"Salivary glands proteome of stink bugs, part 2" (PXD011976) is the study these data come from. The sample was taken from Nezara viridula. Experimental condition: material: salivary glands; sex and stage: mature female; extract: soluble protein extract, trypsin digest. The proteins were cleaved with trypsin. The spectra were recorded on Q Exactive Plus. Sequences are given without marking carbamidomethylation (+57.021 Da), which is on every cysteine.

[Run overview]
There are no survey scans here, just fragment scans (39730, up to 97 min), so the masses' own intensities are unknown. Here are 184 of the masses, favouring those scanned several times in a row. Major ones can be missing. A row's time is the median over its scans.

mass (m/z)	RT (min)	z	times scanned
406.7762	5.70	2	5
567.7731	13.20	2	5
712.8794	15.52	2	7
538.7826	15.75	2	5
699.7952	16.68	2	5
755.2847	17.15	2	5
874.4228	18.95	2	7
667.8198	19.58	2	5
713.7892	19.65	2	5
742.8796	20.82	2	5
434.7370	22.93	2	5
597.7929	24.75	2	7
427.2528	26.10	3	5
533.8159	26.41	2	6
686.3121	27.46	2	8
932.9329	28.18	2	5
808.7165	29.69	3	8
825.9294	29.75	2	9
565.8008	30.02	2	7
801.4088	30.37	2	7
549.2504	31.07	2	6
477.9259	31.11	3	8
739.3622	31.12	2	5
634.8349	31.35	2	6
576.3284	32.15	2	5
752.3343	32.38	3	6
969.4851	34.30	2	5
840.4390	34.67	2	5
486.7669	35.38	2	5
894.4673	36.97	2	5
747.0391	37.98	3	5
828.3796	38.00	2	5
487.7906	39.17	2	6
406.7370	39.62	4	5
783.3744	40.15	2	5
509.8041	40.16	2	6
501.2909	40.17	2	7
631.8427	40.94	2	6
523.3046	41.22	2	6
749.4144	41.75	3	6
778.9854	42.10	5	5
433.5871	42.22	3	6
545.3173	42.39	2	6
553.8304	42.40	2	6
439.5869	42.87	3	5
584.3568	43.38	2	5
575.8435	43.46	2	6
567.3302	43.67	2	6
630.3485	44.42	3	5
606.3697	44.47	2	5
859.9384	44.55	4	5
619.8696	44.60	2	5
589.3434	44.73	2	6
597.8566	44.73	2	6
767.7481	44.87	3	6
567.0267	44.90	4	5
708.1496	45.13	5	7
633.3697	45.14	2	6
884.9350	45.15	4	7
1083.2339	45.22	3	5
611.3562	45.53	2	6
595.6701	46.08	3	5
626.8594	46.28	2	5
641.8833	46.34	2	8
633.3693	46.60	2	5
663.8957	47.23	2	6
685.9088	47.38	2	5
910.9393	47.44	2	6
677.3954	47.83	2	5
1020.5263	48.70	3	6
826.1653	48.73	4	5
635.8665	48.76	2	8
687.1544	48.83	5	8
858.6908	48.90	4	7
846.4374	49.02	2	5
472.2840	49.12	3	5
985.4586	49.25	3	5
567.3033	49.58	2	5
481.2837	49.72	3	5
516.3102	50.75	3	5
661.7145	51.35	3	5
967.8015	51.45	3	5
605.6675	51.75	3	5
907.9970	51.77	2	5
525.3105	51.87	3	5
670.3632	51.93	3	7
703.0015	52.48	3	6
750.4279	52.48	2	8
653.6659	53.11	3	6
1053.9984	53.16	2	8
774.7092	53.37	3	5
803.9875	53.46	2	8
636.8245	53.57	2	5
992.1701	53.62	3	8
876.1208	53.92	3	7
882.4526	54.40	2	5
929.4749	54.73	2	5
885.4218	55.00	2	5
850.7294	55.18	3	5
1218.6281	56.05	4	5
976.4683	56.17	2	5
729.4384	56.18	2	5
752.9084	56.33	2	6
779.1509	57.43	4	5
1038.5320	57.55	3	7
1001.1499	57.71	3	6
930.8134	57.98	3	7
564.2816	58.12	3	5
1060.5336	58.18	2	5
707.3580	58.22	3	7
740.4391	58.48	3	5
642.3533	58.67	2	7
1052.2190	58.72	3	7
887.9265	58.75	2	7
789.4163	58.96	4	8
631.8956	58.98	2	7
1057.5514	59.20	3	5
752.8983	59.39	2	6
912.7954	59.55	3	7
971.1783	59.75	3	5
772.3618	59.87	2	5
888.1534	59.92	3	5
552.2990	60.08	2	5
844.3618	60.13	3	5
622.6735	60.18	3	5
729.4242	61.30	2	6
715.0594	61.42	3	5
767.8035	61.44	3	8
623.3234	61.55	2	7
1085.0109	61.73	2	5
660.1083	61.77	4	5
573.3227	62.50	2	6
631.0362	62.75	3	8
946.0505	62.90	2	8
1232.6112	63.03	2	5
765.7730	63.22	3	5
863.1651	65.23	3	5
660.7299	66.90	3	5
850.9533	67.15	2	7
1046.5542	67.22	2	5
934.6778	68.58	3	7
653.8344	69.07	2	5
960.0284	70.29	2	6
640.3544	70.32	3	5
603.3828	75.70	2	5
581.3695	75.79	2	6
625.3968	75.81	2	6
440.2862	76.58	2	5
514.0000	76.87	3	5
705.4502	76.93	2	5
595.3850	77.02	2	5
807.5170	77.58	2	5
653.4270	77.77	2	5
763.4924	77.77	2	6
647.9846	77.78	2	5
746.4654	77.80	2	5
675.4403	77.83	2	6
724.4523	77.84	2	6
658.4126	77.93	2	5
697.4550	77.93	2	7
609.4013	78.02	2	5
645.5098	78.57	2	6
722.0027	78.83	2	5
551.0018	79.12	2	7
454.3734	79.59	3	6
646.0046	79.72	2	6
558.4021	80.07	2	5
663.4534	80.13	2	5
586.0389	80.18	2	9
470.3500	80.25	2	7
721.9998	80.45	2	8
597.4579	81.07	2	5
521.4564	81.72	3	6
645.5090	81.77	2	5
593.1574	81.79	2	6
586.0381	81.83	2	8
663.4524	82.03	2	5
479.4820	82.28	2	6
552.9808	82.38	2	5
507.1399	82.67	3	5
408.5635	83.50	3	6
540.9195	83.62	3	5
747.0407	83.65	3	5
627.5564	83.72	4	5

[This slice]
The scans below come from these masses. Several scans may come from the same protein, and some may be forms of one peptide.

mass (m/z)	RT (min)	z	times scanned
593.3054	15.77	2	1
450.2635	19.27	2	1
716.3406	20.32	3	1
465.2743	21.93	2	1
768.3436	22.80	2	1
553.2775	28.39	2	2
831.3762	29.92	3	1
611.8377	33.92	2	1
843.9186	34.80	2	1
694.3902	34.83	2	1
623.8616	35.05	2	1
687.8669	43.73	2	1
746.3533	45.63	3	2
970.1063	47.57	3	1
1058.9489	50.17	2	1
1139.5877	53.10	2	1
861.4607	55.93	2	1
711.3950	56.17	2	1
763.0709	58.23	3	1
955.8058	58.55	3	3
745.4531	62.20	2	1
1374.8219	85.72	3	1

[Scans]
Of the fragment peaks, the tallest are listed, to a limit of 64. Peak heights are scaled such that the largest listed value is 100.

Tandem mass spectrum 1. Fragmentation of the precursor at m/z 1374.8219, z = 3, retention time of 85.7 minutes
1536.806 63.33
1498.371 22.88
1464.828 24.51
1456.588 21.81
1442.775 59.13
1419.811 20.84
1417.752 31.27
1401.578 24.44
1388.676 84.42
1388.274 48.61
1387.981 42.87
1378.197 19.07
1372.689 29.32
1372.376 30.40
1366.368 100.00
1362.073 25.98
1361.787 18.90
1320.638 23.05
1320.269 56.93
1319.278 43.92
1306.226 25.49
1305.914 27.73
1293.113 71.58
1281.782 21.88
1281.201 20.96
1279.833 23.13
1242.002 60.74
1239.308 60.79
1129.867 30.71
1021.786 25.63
Assignment: unassigned

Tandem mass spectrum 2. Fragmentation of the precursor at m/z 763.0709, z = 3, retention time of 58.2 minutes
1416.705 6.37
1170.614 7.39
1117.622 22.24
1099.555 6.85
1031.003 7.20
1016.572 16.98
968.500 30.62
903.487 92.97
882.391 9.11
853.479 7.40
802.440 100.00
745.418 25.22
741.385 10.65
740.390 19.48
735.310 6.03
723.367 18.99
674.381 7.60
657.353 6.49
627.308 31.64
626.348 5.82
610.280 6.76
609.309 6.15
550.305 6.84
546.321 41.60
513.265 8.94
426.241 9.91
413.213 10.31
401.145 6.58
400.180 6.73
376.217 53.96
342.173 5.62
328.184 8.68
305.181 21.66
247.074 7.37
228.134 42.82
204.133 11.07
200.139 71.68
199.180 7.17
Assignment: NLNADVIIDMATLTGAQGIATGK
Reliability: high, 99%
Assigned peaks: 200.14 is a2, 204.13 is y2, 228.13 is b2, 247.07 is DM internal, 305.18 is y3, 328.18 is DVI internal, 342.17 is b3, 376.22 is y4, 400.18 is NADV internal, 413.21 is b4, 546.32 is y6, 550.31 is y12-H2O++, 610.28 is b6-NH3, 627.31 is b6, 657.35 is y7-NH3, 674.38 is y7, 723.37 is b7-NH3, 740.39 is b7, 745.42 is y8, 802.44 is y9, 853.48 is b8, 903.49 is y10, 968.50 is b9, 1016.57 is y11, 1117.62 is y12, 1416.71 is y15-H2O

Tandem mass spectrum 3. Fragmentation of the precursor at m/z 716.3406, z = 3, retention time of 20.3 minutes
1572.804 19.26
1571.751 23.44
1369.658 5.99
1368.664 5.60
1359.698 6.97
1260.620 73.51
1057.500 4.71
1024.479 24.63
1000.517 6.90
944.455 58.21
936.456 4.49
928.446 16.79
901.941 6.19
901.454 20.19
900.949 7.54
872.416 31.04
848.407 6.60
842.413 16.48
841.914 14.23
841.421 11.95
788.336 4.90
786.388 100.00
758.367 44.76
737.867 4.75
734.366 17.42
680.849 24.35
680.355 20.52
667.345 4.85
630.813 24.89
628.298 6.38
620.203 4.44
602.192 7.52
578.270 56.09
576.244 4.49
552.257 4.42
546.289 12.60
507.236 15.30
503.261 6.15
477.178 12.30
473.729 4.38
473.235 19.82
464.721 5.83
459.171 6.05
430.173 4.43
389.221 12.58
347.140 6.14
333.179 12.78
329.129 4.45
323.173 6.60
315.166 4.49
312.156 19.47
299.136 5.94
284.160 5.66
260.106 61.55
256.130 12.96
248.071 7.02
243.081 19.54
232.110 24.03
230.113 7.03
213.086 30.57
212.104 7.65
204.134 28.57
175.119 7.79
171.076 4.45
Assignment: VCSTQPDVPYKNPDNVEGK
Reliability: high, 99%
Assigned peaks: 204.13 is y2, 212.10 is NP internal, 213.09 is PD internal, 230.11 is TQ internal, 232.11 is a2, 248.07 is CS internal, 260.11 is b2, 312.16 is PDV internal, 315.17 is y3-H2O, 329.13 is b3-H2O, 333.18 is y3, 347.14 is b3, 389.22 is PYK internal, 430.17 is b4-H2O, 477.18 is CSTQ internal, 503.26 is PYKN internal, 546.29 is y5, 576.24 is b5, 630.81 is y11++, 680.36 is y12++, 737.87 is y13++, 758.37 is y7, 786.39 is y14++, 788.34 is b7, 841.42 is y15-H2O++, 841.91 is y15-NH3++, 842.41 is y15-NH3++ isotope, 872.42 is y8, 900.95 is y16++, 944.46 is y17++, 1000.52 is y9, 1024.48 is y18++, 1260.62 is y11, 1359.70 is y12, 1571.75 is y14
Looks chimeric with: EDCNTCYCTPNGVAACTR/3 at m/z 716.95, with 175.12 is y1, 507.24 is y4, 578.27 is y5, 620.20 is b5, 734.37 is y7, 848.41 is y8

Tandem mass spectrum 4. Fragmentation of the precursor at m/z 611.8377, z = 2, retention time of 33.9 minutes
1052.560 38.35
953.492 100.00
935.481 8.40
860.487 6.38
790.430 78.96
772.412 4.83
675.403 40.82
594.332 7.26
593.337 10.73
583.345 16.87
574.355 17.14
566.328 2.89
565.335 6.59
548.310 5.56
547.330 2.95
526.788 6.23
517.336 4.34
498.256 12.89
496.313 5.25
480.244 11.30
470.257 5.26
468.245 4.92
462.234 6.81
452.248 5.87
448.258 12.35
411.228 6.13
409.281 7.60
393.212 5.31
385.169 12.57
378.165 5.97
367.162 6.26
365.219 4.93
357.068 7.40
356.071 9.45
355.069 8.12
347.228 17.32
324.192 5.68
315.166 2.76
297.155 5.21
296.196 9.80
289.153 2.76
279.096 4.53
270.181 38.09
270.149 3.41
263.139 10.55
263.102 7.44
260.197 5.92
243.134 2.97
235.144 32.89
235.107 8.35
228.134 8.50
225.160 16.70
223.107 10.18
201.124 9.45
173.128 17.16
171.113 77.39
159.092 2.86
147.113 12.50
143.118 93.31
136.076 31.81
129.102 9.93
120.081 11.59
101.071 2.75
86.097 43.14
Assignment: GIVYDTGGLSLK
Reliability: high, 99%
Assigned peaks: 86.10 is immonium L/I, 129.10 is y1-H2O, 136.08 is immonium Y, 143.12 is a2, 147.11 is y1, 171.11 is b2, 173.13 is LS-CO internal, 201.12 is LS internal, 228.13 is GGL internal, 235.14 is VY-CO internal, 260.20 is y2, 263.14 is VY internal, 270.18 is b3, 279.10 is YD internal, 315.17 is GGLS internal, 347.23 is y3, 378.17 is VYD internal, 468.25 is y9-H2O++, 517.34 is y5, 526.79 is y10++, 574.36 is y6, 675.40 is y7, 772.41 is y8-H2O, 790.43 is y8, 935.48 is y9-H2O, 953.49 is y9, 1052.56 is y10

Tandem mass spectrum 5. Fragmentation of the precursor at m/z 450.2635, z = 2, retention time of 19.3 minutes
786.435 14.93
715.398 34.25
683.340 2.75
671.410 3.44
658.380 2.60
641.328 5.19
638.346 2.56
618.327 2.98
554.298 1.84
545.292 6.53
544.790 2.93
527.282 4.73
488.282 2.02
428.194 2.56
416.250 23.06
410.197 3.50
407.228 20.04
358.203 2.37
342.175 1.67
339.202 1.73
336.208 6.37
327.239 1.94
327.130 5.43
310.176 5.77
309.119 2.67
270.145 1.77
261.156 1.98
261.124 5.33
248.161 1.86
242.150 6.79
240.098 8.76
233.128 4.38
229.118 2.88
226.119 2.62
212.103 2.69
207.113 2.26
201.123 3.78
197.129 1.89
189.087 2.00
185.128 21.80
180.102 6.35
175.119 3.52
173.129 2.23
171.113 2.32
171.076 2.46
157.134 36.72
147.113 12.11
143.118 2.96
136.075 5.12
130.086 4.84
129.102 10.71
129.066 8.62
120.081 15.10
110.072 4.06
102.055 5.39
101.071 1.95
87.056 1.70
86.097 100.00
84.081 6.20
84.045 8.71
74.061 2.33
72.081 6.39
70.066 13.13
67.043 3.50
Assignment: LAGLEPATK
Reliability: high, 99%
Assigned peaks: 70.07 is immonium P, 74.06 is immonium T, 84.05 is immonium E-H2O, 84.08 is immonium K-NH3, 86.10 is immonium L/I, 101.07 is AG-CO internal, 102.06 is immonium E, 129.07 is AG internal, 129.10 is y1-H2O, 130.09 is y1-NH3, 143.12 is GL-CO internal, 147.11 is y1, 157.13 is a2, 171.11 is GL internal, 185.13 is b2, 242.15 is b3, 248.16 is y2, 270.15 is PAT internal, 358.20 is y7++, 416.25 is y4, 527.28 is y5-H2O, 545.29 is y5, 658.38 is y6, 715.40 is y7, 786.44 is y8

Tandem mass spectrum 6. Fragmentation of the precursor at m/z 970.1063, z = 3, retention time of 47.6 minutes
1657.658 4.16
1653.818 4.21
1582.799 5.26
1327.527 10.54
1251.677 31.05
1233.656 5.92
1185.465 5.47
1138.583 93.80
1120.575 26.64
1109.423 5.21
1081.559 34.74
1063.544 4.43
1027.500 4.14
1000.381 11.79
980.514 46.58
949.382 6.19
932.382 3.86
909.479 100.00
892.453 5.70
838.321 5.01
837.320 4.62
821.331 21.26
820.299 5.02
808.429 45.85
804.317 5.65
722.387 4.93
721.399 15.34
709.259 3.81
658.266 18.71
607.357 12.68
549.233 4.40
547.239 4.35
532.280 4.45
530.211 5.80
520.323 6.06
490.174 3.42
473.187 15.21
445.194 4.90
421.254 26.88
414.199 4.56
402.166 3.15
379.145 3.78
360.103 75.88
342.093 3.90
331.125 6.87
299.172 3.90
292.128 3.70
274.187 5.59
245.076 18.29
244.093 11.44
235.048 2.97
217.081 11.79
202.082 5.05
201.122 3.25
Assignment: DEDLGQYQCFASNELGTATSNSVFVR
Reliability: high, 99%
Assigned peaks: 202.08 is SN internal, 217.08 is a2, 244.09 is NE internal, 245.08 is b2, 274.19 is y2, 292.13 is QY internal, 299.17 is LGQ internal, 331.13 is SNE internal, 342.09 is b3-H2O, 360.10 is b3, 379.15 is CFA internal, 414.20 is DLGQ internal, 421.25 is y3, 445.19 is a4, 473.19 is b4, 520.32 is y4, 530.21 is b5, 532.28 is y10-H2O++, 607.36 is y5, 658.27 is b6, 721.40 is y6, 808.43 is y7, 821.33 is b7, 892.45 is y8-NH3, 909.48 is y8, 949.38 is b8, 980.51 is y9, 1063.54 is y10-H2O, 1081.56 is y10, 1109.42 is b9, 1120.58 is y11-H2O, 1138.58 is y11, 1233.66 is y12-H2O, 1251.68 is y12, 1327.53 is b11, 1657.66 is b14

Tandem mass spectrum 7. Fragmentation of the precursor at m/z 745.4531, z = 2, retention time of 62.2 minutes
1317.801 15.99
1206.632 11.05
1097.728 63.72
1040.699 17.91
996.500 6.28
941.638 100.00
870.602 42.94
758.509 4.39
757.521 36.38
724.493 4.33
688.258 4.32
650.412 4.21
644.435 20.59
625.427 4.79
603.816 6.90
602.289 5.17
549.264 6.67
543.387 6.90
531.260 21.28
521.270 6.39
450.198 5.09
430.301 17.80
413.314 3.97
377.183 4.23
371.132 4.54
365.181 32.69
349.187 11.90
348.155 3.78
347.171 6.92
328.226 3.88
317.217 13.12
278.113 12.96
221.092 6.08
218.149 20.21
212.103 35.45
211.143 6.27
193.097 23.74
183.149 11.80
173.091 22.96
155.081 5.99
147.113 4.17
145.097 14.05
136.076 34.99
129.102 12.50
Assignment: ATGYGVALLTLLVAK
Reliability: high, 99%
Assigned peaks: 129.10 is y1-H2O, 136.08 is immonium Y, 145.10 is a2, 147.11 is y1, 155.08 is b2-H2O, 173.09 is b2, 193.10 is GY-CO internal, 212.10 is b3-H2O, 218.15 is y2, 221.09 is GY internal, 278.11 is GYG internal, 317.22 is y3, 377.18 is GYGV internal, 430.30 is y4, 450.20 is b5, 521.27 is a6, 531.26 is b6-H2O, 543.39 is y5, 549.26 is b6, 602.29 is b7-H2O, 644.44 is y6, 650.41 is y13-H2O++, 757.52 is y7, 870.60 is y8, 941.64 is y9, 1040.70 is y10, 1097.73 is y11, 1317.80 is y13

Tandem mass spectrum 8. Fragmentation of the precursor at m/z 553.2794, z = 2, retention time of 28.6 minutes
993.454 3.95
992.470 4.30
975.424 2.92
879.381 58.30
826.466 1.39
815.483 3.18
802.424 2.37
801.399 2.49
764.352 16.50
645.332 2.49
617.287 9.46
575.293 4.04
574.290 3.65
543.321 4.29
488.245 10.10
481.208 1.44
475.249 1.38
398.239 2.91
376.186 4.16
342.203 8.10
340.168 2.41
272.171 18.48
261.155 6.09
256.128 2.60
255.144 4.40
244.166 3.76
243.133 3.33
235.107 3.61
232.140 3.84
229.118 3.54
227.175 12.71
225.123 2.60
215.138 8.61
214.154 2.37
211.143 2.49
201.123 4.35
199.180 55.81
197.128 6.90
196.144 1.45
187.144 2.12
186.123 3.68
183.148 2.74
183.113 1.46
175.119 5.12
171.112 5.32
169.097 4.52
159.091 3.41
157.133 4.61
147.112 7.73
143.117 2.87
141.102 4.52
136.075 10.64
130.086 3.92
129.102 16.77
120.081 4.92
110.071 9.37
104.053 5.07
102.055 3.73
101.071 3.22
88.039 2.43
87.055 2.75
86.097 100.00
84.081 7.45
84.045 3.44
Assignment: LIDFESEPR
Reliability: high, 99%
Assigned peaks: 84.05 is immonium E-H2O, 86.10 is immonium L/I, 88.04 is immonium D, 102.06 is immonium E, 120.08 is immonium F, 175.12 is y1, 199.18 is a2, 201.12 is ID-CO internal, 227.18 is b2, 229.12 is ID internal, 255.14 is y2-NH3, 272.17 is y2, 342.20 is b3, 376.19 is IDF internal, 488.25 is y4, 617.29 is y5, 764.35 is y6, 879.38 is y7, 992.47 is y8

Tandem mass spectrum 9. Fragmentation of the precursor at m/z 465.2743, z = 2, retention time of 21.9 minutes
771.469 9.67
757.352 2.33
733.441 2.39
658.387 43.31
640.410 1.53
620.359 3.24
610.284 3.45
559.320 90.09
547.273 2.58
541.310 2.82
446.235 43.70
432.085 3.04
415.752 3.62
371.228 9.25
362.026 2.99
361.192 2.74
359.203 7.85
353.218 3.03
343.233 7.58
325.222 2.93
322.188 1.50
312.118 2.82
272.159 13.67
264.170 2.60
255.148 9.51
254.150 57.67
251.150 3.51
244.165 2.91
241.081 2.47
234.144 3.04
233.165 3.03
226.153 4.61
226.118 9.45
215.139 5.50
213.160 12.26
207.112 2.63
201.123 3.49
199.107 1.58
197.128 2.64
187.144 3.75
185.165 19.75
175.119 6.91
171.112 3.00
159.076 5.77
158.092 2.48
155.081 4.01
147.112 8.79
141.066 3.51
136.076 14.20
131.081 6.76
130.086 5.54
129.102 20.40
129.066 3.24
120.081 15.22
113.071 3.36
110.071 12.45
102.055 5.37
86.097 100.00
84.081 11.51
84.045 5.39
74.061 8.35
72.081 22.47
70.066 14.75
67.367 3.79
Assignment: GTLVISSPR
Reliability: high, 99%
Assigned peaks: 70.07 is immonium P, 72.08 is immonium V, 74.06 is immonium T, 86.10 is immonium L/I, 131.08 is a2, 141.07 is b2-H2O, 158.09 is y1-NH3, 159.08 is b2, 175.12 is y1, 185.17 is LV-CO internal, 187.14 is TL-CO internal, 197.13 is TL-H2O internal, 201.12 is IS internal, 213.16 is LV internal, 215.14 is TL internal, 244.17 is a3, 254.15 is b3-H2O, 255.15 is y2-NH3, 272.16 is b3, 343.23 is a4, 353.22 is b4-H2O, 359.20 is y3, 371.23 is b4, 446.24 is y4, 541.31 is y5-H2O, 559.32 is y5, 771.47 is y7

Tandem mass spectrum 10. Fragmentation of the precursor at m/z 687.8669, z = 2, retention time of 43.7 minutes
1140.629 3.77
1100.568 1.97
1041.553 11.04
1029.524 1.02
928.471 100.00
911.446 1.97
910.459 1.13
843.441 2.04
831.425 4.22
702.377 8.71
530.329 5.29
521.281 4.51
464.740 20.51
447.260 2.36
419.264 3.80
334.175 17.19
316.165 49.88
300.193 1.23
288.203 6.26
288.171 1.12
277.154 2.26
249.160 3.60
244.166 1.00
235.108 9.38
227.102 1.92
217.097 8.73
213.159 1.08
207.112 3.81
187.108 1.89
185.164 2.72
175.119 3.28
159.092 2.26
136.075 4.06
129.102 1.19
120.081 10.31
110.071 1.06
Assignment: FSVLPEGDLEIR
Reliability: high, 99%
Assigned peaks: 120.08 is immonium F, 175.12 is y1, 185.16 is VL-CO internal, 187.11 is SV internal, 207.11 is a2, 213.16 is VL internal, 217.10 is b2-H2O, 227.10 is PE internal, 235.11 is b2, 288.20 is y2, 300.19 is SVL internal, 316.17 is b3-H2O, 334.18 is b3, 419.26 is a4, 447.26 is b4, 464.74 is y8++, 521.28 is y9++, 530.33 is y4, 702.38 is y6, 831.43 is y7, 910.46 is y8-H2O, 911.45 is y8-NH3, 928.47 is y8, 1041.55 is y9, 1140.63 is y10

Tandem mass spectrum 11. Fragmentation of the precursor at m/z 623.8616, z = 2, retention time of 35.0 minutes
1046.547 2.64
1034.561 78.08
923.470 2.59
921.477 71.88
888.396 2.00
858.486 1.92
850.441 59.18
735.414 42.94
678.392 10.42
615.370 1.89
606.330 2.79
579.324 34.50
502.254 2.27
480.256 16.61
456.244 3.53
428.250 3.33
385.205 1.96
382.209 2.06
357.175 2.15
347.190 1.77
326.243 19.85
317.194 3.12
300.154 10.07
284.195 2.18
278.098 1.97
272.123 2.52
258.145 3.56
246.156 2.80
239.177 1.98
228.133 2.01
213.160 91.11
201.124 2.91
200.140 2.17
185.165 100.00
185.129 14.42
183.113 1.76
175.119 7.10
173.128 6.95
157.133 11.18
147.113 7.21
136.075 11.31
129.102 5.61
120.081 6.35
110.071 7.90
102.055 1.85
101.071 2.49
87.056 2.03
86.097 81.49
Assignment: LVLADGVVYAAR
Reliability: high, 99%
Assigned peaks: 86.10 is immonium L/I, 136.08 is immonium Y, 157.13 is LA-CO internal, 175.12 is y1, 185.13 is LA internal, 185.17 is a2, 213.16 is b2, 246.16 is y2, 272.12 is DGV internal, 284.20 is VLA internal, 300.15 is LAD internal, 317.19 is y3, 326.24 is b3, 357.18 is LADG internal, 480.26 is y4, 579.32 is y5, 678.39 is y6, 735.41 is y7, 850.44 is y8, 921.48 is y9, 1034.56 is y10

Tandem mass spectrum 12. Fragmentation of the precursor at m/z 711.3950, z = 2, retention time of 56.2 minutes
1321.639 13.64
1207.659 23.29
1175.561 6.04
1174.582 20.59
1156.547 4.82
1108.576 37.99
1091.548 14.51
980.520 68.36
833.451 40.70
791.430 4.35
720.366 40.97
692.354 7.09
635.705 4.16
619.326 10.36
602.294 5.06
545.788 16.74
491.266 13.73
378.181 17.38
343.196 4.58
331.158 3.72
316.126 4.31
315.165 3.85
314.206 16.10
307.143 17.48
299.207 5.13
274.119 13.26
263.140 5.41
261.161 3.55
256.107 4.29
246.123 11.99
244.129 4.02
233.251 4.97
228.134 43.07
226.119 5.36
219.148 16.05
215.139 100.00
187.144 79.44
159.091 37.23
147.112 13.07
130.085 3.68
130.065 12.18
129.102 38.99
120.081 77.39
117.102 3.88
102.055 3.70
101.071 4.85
Assignment: TLVQFLTQIACK
Reliability: high, 99%
Assigned peaks: 101.07 is immonium Q, 120.08 is immonium F, 129.10 is y1-H2O, 130.09 is y1-NH3, 147.11 is y1, 187.14 is a2, 215.14 is b2, 228.13 is VQ internal, 261.16 is FL internal, 307.14 is y2, 314.21 is b3, 343.20 is LTQ internal, 378.18 is y3, 491.27 is y4, 545.79 is y9-H2O++, 602.29 is y5-NH3, 619.33 is y5, 720.37 is y6, 833.45 is y7, 980.52 is y8, 1091.55 is y9-NH3, 1108.58 is y9, 1207.66 is y10

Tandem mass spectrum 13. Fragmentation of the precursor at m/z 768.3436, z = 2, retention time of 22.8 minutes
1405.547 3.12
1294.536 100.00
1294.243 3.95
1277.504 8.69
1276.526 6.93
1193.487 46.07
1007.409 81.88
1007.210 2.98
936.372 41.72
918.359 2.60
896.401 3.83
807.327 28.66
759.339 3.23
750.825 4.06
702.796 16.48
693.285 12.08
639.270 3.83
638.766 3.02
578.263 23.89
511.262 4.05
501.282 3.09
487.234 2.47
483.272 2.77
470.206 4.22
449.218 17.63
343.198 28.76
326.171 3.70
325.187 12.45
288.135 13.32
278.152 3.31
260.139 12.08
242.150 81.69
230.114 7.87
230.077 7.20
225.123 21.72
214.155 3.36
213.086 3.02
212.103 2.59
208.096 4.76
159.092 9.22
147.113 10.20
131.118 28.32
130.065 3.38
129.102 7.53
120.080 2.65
Assignment: IQTWAENDEGNMK
Reliability: high, 99%
Assigned peaks: 129.10 is y1-H2O, 147.11 is y1, 159.09 is immonium W, 212.10 is QT-H2O internal, 214.16 is a2, 225.12 is b2-NH3, 230.08 is ND internal, 230.11 is QT internal, 242.15 is b2, 260.14 is TW-CO internal, 278.15 is y2, 288.14 is TW internal, 325.19 is b3-H2O, 326.17 is b3-NH3, 343.20 is b3, 449.22 is y4, 511.26 is b4-H2O, 578.26 is y5, 638.77 is y11-H2O++, 639.27 is y11-H2O++ isotope, 693.29 is y6, 702.80 is y12-H2O++, 759.34 is p-H2O++, 807.33 is y7, 918.36 is y8-H2O, 936.37 is y8, 1007.41 is y9, 1193.49 is y10, 1276.53 is y11-H2O, 1277.50 is y11-NH3, 1294.54 is y11

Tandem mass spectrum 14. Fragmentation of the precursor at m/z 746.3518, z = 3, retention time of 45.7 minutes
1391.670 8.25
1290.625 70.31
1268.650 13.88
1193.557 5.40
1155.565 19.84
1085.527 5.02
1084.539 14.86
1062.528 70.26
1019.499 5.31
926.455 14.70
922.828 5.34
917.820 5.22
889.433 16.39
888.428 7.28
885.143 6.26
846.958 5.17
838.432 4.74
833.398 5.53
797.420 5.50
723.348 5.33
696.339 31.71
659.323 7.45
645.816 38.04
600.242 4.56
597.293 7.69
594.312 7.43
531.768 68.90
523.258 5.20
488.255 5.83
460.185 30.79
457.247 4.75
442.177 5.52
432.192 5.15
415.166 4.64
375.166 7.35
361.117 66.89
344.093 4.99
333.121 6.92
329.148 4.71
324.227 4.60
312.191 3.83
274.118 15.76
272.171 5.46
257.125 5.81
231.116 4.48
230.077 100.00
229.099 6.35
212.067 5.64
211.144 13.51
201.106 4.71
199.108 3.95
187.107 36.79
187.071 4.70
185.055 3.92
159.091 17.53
Assignment: DNMVISWTPMPEIEHNAPR
Reliability: high, 99%
Assigned peaks: 159.09 is immonium W, 199.11 is TP internal, 201.11 is PM-CO internal, 212.07 is b2-H2O, 229.10 is PM internal, 230.08 is b2, 231.12 is MV internal, 272.17 is y2, 274.12 is SW internal, 333.12 is a3, 344.09 is b3-NH3, 361.12 is b3, 375.17 is SWT internal, 432.19 is a4, 442.18 is b4-H2O, 457.25 is y4, 460.19 is b4, 523.26 is y9-NH3++, 531.77 is y9++, 594.31 is y5, 597.29 is y10++, 645.82 is y11++, 696.34 is y12++, 723.35 is y6, 889.43 is y15++, 1062.53 is y9, 1290.63 is y11, 1391.67 is y12

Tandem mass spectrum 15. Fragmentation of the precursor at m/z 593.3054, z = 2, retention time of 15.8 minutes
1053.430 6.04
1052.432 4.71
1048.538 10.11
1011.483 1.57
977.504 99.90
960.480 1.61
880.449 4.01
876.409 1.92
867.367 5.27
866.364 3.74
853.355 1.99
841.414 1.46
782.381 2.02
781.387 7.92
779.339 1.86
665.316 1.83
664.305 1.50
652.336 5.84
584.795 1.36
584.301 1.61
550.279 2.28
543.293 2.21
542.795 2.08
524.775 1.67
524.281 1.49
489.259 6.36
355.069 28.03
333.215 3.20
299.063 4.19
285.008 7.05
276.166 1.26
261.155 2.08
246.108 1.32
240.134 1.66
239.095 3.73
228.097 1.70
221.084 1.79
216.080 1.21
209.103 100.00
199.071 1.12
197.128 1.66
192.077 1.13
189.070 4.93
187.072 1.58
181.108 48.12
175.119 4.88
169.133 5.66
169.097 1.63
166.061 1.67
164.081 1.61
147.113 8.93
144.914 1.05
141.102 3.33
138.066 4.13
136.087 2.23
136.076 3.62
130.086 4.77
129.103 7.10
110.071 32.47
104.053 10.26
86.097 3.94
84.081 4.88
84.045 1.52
Assignment: HAPVEQYVSR
Reliability: high, 99%
Assigned peaks: 84.05 is immonium E-H2O, 110.07 is immonium H, 136.08 is immonium Y, 141.10 is AP-CO internal, 169.10 is AP internal, 169.13 is PV-CO internal, 175.12 is y1, 181.11 is a2, 197.13 is PV internal, 209.10 is b2, 489.26 is y8++, 524.28 is y4, 524.78 is y9++, 584.30 is p-H2O++, 584.80 is p-NH3++, 652.34 is y5, 781.39 is y6, 880.45 is y7, 960.48 is y8-NH3, 977.50 is y8, 1011.48 is b9, 1048.54 is y9
Looks chimeric with: MGESDDCITR/2 at m/z 592.24, with 189.07 is b2, 276.17 is y2, 664.31 is y5, 779.34 is y6, 866.36 is y7, 1052.43 is y9

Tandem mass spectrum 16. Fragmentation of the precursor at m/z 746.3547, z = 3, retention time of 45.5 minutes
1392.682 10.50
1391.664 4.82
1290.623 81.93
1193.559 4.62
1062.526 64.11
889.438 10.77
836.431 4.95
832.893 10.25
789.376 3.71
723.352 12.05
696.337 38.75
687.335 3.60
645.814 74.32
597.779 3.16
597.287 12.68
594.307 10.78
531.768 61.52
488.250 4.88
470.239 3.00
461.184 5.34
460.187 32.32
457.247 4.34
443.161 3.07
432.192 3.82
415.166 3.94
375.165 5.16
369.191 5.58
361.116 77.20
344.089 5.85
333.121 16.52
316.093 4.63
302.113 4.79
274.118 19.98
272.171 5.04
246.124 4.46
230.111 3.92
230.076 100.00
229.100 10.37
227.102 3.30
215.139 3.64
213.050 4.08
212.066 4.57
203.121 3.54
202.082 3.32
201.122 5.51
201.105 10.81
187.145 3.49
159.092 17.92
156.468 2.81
Same precursor as scan 14 and at about the same time. Shared peaks include scan 14's y9, y9++, y10++, y11, y11++, y12, y12++ and y15++.
Assignment: DNMVISWTPMPEIEHNAPR
Reliability: high, 99%
Assigned peaks: 159.09 is immonium W, 201.11 is PM-CO internal, 201.12 is IS internal, 202.08 is a2, 212.07 is b2-H2O, 213.05 is b2-NH3, 227.10 is PE internal, 229.10 is PM internal, 230.08 is b2, 246.12 is SW-CO internal, 272.17 is y2, 274.12 is SW internal, 333.12 is a3, 344.09 is b3-NH3, 361.12 is b3, 375.17 is SWT internal, 432.19 is a4, 443.16 is b4-NH3, 457.25 is y4, 460.19 is b4, 488.25 is ISWT internal, 531.77 is y9++, 594.31 is y5, 597.29 is y10++, 645.81 is y11++, 687.34 is y12-H2O++, 696.34 is y12++, 723.35 is y6, 789.38 is y13++, 832.89 is y14++, 836.43 is y7, 889.44 is y15++, 1062.53 is y9, 1193.56 is y10, 1290.62 is y11, 1391.66 is y12

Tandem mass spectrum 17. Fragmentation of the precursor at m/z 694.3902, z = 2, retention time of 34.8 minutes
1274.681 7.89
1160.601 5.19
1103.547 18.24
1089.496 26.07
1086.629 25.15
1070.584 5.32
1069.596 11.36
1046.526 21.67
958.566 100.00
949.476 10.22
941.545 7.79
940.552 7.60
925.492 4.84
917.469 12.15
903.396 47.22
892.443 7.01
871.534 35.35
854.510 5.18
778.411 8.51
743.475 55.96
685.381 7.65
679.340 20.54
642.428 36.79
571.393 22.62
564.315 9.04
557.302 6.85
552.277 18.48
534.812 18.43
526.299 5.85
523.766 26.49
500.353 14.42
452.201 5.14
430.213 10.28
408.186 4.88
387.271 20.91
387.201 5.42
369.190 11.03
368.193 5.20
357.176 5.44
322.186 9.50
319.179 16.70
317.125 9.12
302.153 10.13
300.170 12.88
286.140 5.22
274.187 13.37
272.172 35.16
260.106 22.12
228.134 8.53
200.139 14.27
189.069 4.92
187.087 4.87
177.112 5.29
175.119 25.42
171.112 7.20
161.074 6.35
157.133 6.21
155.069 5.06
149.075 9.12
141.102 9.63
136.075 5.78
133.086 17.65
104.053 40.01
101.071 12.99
Assignment: LGMQSQTAALLVR
Reliability: high, 99%
Assigned peaks: 101.07 is immonium Q, 104.05 is immonium M, 161.07 is GM-CO internal, 171.11 is b2, 175.12 is y1, 189.07 is GM internal, 260.11 is MQ internal, 274.19 is y2, 302.15 is b3, 317.13 is GMQ internal, 387.27 is y3, 430.21 is b4, 500.35 is y4, 534.81 is y10-H2O++, 571.39 is y5, 642.43 is y6, 685.38 is p-H2O++, 743.48 is y7, 854.51 is y8-NH3, 871.53 is y8, 940.55 is y9-H2O, 941.55 is y9-NH3, 958.57 is y9, 1069.60 is y10-NH3, 1086.63 is y10, 1274.68 is y12
Looks chimeric with: ADVGPGNVDLEFR/2 at m/z 694.84, with 286.14 is b3, 322.19 is y2, 564.32 is y4, 679.34 is y5, 778.41 is y6, 949.48 is y8, 1046.53 is y9, 1103.55 is y10

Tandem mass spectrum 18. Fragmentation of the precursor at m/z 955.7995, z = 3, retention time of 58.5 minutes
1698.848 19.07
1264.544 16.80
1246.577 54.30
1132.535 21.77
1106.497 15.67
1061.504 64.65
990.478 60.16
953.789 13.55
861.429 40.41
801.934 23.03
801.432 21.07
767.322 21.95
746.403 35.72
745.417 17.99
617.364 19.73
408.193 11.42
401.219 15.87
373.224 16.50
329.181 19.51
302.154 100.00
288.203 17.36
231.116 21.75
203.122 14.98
Assignment: VMAVPYFTEEPEIINAAEDETVELR
Reliability: high, 99%
Assigned peaks: 203.12 is a2, 231.12 is b2, 288.20 is y2, 302.15 is b3, 373.22 is a4, 401.22 is b4, 408.19 is PYF internal, 617.36 is y5, 746.40 is y6, 767.32 is PYFTEE internal, 861.43 is y7, 990.48 is y8, 1061.50 is y9, 1132.54 is y10, 1246.58 is y11, 1698.85 is y15

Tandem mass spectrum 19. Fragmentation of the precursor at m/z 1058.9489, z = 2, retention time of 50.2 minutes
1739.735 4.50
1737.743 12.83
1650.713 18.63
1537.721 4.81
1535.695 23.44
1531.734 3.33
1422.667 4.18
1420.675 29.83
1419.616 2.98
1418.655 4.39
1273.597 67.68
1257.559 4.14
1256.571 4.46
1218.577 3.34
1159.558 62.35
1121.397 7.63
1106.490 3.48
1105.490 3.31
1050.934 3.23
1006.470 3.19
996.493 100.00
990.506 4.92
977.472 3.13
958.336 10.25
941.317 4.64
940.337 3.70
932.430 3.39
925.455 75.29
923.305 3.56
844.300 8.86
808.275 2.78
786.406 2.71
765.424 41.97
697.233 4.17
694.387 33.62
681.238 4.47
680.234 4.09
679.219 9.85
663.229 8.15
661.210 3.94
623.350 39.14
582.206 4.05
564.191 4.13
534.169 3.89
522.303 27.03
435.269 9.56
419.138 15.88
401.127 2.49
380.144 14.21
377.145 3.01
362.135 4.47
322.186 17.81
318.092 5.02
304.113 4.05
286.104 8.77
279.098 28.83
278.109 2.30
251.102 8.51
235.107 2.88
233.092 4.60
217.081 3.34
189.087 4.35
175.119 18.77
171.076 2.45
Assignment: YDTSDDFNYACAATSLFR
Reliability: high, 99%
Assigned peaks: 171.08 is TS-H2O internal, 175.12 is y1, 189.09 is TS internal, 217.08 is DT internal, 235.11 is YA internal, 251.10 is a2, 279.10 is b2, 286.10 is DTS-H2O internal, 304.11 is DTS internal, 318.09 is SDD internal, 322.19 is y2, 362.14 is b3-H2O, 377.15 is DFN internal, 380.14 is b3, 419.14 is DTSD internal, 435.27 is y3, 522.30 is y4, 564.19 is b5-H2O, 582.21 is b5, 623.35 is y5, 679.22 is b6-H2O, 694.39 is y6, 697.23 is b6, 765.42 is y7, 844.30 is b7, 925.46 is y8, 940.34 is b8-H2O, 941.32 is b8-NH3, 958.34 is b8, 996.49 is y9, 1121.40 is b9, 1159.56 is y10, 1256.57 is y11-NH3, 1273.60 is y11, 1420.68 is y12, 1535.70 is y13, 1650.71 is y14, 1737.74 is y15

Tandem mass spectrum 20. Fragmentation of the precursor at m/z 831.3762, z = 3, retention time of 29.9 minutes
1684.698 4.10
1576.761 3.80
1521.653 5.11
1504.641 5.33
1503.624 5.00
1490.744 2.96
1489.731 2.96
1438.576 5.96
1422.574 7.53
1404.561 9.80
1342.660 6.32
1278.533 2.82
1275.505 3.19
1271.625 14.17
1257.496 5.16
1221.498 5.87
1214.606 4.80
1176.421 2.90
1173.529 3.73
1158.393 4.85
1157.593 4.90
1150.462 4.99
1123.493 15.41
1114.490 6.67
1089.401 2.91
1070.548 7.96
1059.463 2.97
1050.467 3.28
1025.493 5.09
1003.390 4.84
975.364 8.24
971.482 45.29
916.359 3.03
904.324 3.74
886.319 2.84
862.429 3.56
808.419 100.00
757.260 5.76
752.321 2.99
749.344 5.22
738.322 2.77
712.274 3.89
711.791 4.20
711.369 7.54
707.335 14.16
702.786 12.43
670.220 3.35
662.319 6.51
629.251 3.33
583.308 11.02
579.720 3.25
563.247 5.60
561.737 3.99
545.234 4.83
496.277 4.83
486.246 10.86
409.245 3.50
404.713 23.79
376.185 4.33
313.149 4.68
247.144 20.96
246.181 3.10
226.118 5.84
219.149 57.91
Assignment: unknown

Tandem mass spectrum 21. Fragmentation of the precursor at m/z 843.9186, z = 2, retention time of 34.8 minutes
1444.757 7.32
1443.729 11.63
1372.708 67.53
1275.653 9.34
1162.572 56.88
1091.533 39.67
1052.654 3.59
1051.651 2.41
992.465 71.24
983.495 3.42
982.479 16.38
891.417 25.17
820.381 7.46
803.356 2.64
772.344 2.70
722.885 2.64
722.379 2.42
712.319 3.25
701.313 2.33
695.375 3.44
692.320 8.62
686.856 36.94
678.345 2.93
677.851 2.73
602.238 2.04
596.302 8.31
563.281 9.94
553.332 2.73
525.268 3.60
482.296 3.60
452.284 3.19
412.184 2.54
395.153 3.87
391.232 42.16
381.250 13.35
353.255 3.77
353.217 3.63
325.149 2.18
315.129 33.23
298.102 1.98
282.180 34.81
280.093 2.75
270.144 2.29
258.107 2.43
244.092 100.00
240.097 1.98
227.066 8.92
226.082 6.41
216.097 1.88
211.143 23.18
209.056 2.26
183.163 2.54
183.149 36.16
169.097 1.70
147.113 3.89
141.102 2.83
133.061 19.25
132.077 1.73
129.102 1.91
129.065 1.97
Assignment: DQAPIAVTAQEGDPFK
Reliability: high, 99%
Assigned peaks: 129.10 is y1-H2O, 141.10 is AP-CO internal, 147.11 is y1, 169.10 is AP internal, 183.15 is PI-CO internal, 211.14 is PI internal, 216.10 is a2, 226.08 is b2-H2O, 227.07 is b2-NH3, 240.10 is QE-H2O internal, 244.09 is b2, 258.11 is QE internal, 282.18 is API internal, 298.10 is b3-NH3, 315.13 is b3, 353.22 is APIA internal, 381.25 is PIAV internal, 391.23 is y3, 395.15 is b4-NH3, 412.18 is b4, 482.30 is PIAVT internal, 525.27 is b5, 553.33 is PIAVTA internal, 563.28 is y5, 596.30 is b6, 677.85 is y13-H2O++, 678.35 is b7-NH3, 686.86 is y13++, 692.32 is y6, 695.38 is b7, 722.38 is y14++, 722.89 is y14++ isotope, 803.36 is y7-NH3, 820.38 is y7, 891.42 is y8, 992.47 is y9, 1091.53 is y10, 1162.57 is y11, 1275.65 is y12, 1372.71 is y13

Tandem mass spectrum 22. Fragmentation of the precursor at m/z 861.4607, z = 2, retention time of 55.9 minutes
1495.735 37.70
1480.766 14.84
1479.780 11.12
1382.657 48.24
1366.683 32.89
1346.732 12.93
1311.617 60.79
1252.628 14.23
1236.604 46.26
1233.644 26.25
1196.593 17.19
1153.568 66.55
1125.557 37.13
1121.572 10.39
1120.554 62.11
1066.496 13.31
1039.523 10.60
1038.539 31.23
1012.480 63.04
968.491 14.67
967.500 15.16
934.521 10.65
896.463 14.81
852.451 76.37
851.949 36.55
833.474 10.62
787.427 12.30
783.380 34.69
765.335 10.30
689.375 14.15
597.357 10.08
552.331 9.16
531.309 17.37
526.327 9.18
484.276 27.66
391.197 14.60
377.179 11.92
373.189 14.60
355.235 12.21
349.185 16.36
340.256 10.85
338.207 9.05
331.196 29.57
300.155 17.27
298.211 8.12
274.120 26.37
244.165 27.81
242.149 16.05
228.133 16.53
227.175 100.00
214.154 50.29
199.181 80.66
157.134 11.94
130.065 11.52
Assignment: LILADALCYASSLSPK
Reliability: high, 99%
Assigned peaks: 199.18 is a2, 227.18 is b2, 244.17 is y2, 274.12 is LC internal, 298.21 is ILA internal, 300.16 is LAD internal, 331.20 is y3, 340.26 is b3, 526.33 is b5, 531.31 is y5, 597.36 is b6, 689.38 is y7, 852.45 is y8, 1012.48 is y9, 1125.56 is y10, 1196.59 is y11, 1311.62 is y12, 1382.66 is y13, 1495.74 is y14

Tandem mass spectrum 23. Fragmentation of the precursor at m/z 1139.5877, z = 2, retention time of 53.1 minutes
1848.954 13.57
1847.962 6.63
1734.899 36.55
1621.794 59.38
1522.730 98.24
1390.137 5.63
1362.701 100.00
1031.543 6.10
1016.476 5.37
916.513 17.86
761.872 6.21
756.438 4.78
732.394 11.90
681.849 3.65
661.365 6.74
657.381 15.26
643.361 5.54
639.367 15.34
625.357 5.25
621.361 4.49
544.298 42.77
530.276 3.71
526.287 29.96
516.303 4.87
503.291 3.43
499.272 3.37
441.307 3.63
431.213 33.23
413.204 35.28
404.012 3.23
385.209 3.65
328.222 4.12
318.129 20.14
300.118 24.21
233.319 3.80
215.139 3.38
Assignment: SETIIIVCPYADALASASAVAR
Reliability: high, 99%
Assigned peaks: 215.14 is TI internal, 300.12 is b3-H2O, 318.13 is b3, 328.22 is TII internal, 413.20 is b4-H2O, 431.21 is b4, 441.31 is TIII internal, 503.29 is y5, 516.30 is a5, 526.29 is b5-H2O, 544.30 is b5, 639.37 is b6-H2O, 643.36 is y7-H2O, 657.38 is b6, 661.37 is y7, 681.85 is y14++, 732.39 is y8, 756.44 is b7, 761.87 is y15++, 916.51 is y10, 1031.54 is y11, 1362.70 is y14, 1522.73 is y15, 1621.79 is y16, 1734.90 is y17, 1847.96 is y18, 1848.95 is y18 isotope

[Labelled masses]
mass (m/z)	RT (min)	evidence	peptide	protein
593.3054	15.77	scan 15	HAPVEQYVSR	Neuroglian (A0A9P0EAJ8)
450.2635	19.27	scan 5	LAGLEPATK	Neuroglian (A0A9P0EAJ8)
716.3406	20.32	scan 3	VCSTQPDVPYKNPDNVEGK	Neuroglian (A0A9P0EAJ8)
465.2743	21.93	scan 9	GTLVISSPR	Neuroglian (A0A9P0EAJ8)
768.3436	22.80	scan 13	IQTWAENDEGNMK	Neuroglian (A0A9P0EAJ8)
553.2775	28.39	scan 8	LIDFESEPR	Neuroglian (A0A9P0EAJ8)
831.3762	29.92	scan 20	unassigned	-
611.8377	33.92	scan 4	GIVYDTGGLSLK	Cytosol aminopeptidase domain-containing protein (A0A9P0GZ30)
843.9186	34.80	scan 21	DQAPIAVTAQEGDPFK	Neuroglian (A0A9P0EAJ8)
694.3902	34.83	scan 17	LGMQSQTAALLVR	Neuroglian (A0A9P0EAJ8)
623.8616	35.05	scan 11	LVLADGVVYAAR	Cytosol aminopeptidase domain-containing protein (A0A9P0GZ30)
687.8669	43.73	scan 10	FSVLPEGDLEIR	Neuroglian (A0A9P0EAJ8)
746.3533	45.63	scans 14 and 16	DNMVISWTPMPEIEHNAPR	Neuroglian (A0A9P0EAJ8)
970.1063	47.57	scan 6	DEDLGQYQCFASNELGTATSNSVFVR	Neuroglian (A0A9P0EAJ8)
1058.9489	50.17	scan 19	YDTSDDFNYACAATSLFR	Neuroglian (A0A9P0EAJ8)
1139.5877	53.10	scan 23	SETIIIVCPYADALASASAVAR	Cytosol aminopeptidase domain-containing protein (A0A9P0GZ30)
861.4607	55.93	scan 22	LILADALCYASSLSPK	Cytosol aminopeptidase (A0A9P0MPC1)
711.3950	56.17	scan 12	TLVQFLTQIACK	Cytosol aminopeptidase (A0A9P0MPC1)
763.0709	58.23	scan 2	NLNADVIIDMATLTGAQGIATGK	Cytosol aminopeptidase domain-containing protein (A0A9P0GZ30)
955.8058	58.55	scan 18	VMAVPYFTEEPEIINAAEDETVELR	Neuroglian (A0A9P0EAJ8)
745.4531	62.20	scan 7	ATGYGVALLTLLVAK	Cytosol aminopeptidase domain-containing protein (A0A9P0GZ30)
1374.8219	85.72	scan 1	unassigned	-

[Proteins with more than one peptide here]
- Scans 2, 4, 7, 11 and 23: 5 peptides of Cytosol aminopeptidase domain-containing protein (NEZAVI_LOCUS3761, A0A9P0GZ30). These scans cover residues 114-135, 264-275, 350-384 and 478-492 of its 507 residues.
- Scans 3, 5, 6, 8, 9, 10, 13, 14, 15, 16, 17, 18, 19 and 21: 13 peptides of Neuroglian (NEZAVI_LOCUS4484, A0A9P0EAJ8). These scans cover residues 91-125, 134-149, 198-215, 240-249, 331-355, 473-484, 502-514, 558-566, 701-719, 724-742, 849-861 and 976-984 of its 1249 residues.
- Scans 12 and 22: 2 peptides of Cytosol aminopeptidase (NEZAVI_LOCUS9330, A0A9P0MPC1). These scans cover residues 369-384 and 508-519 of its 519 residues.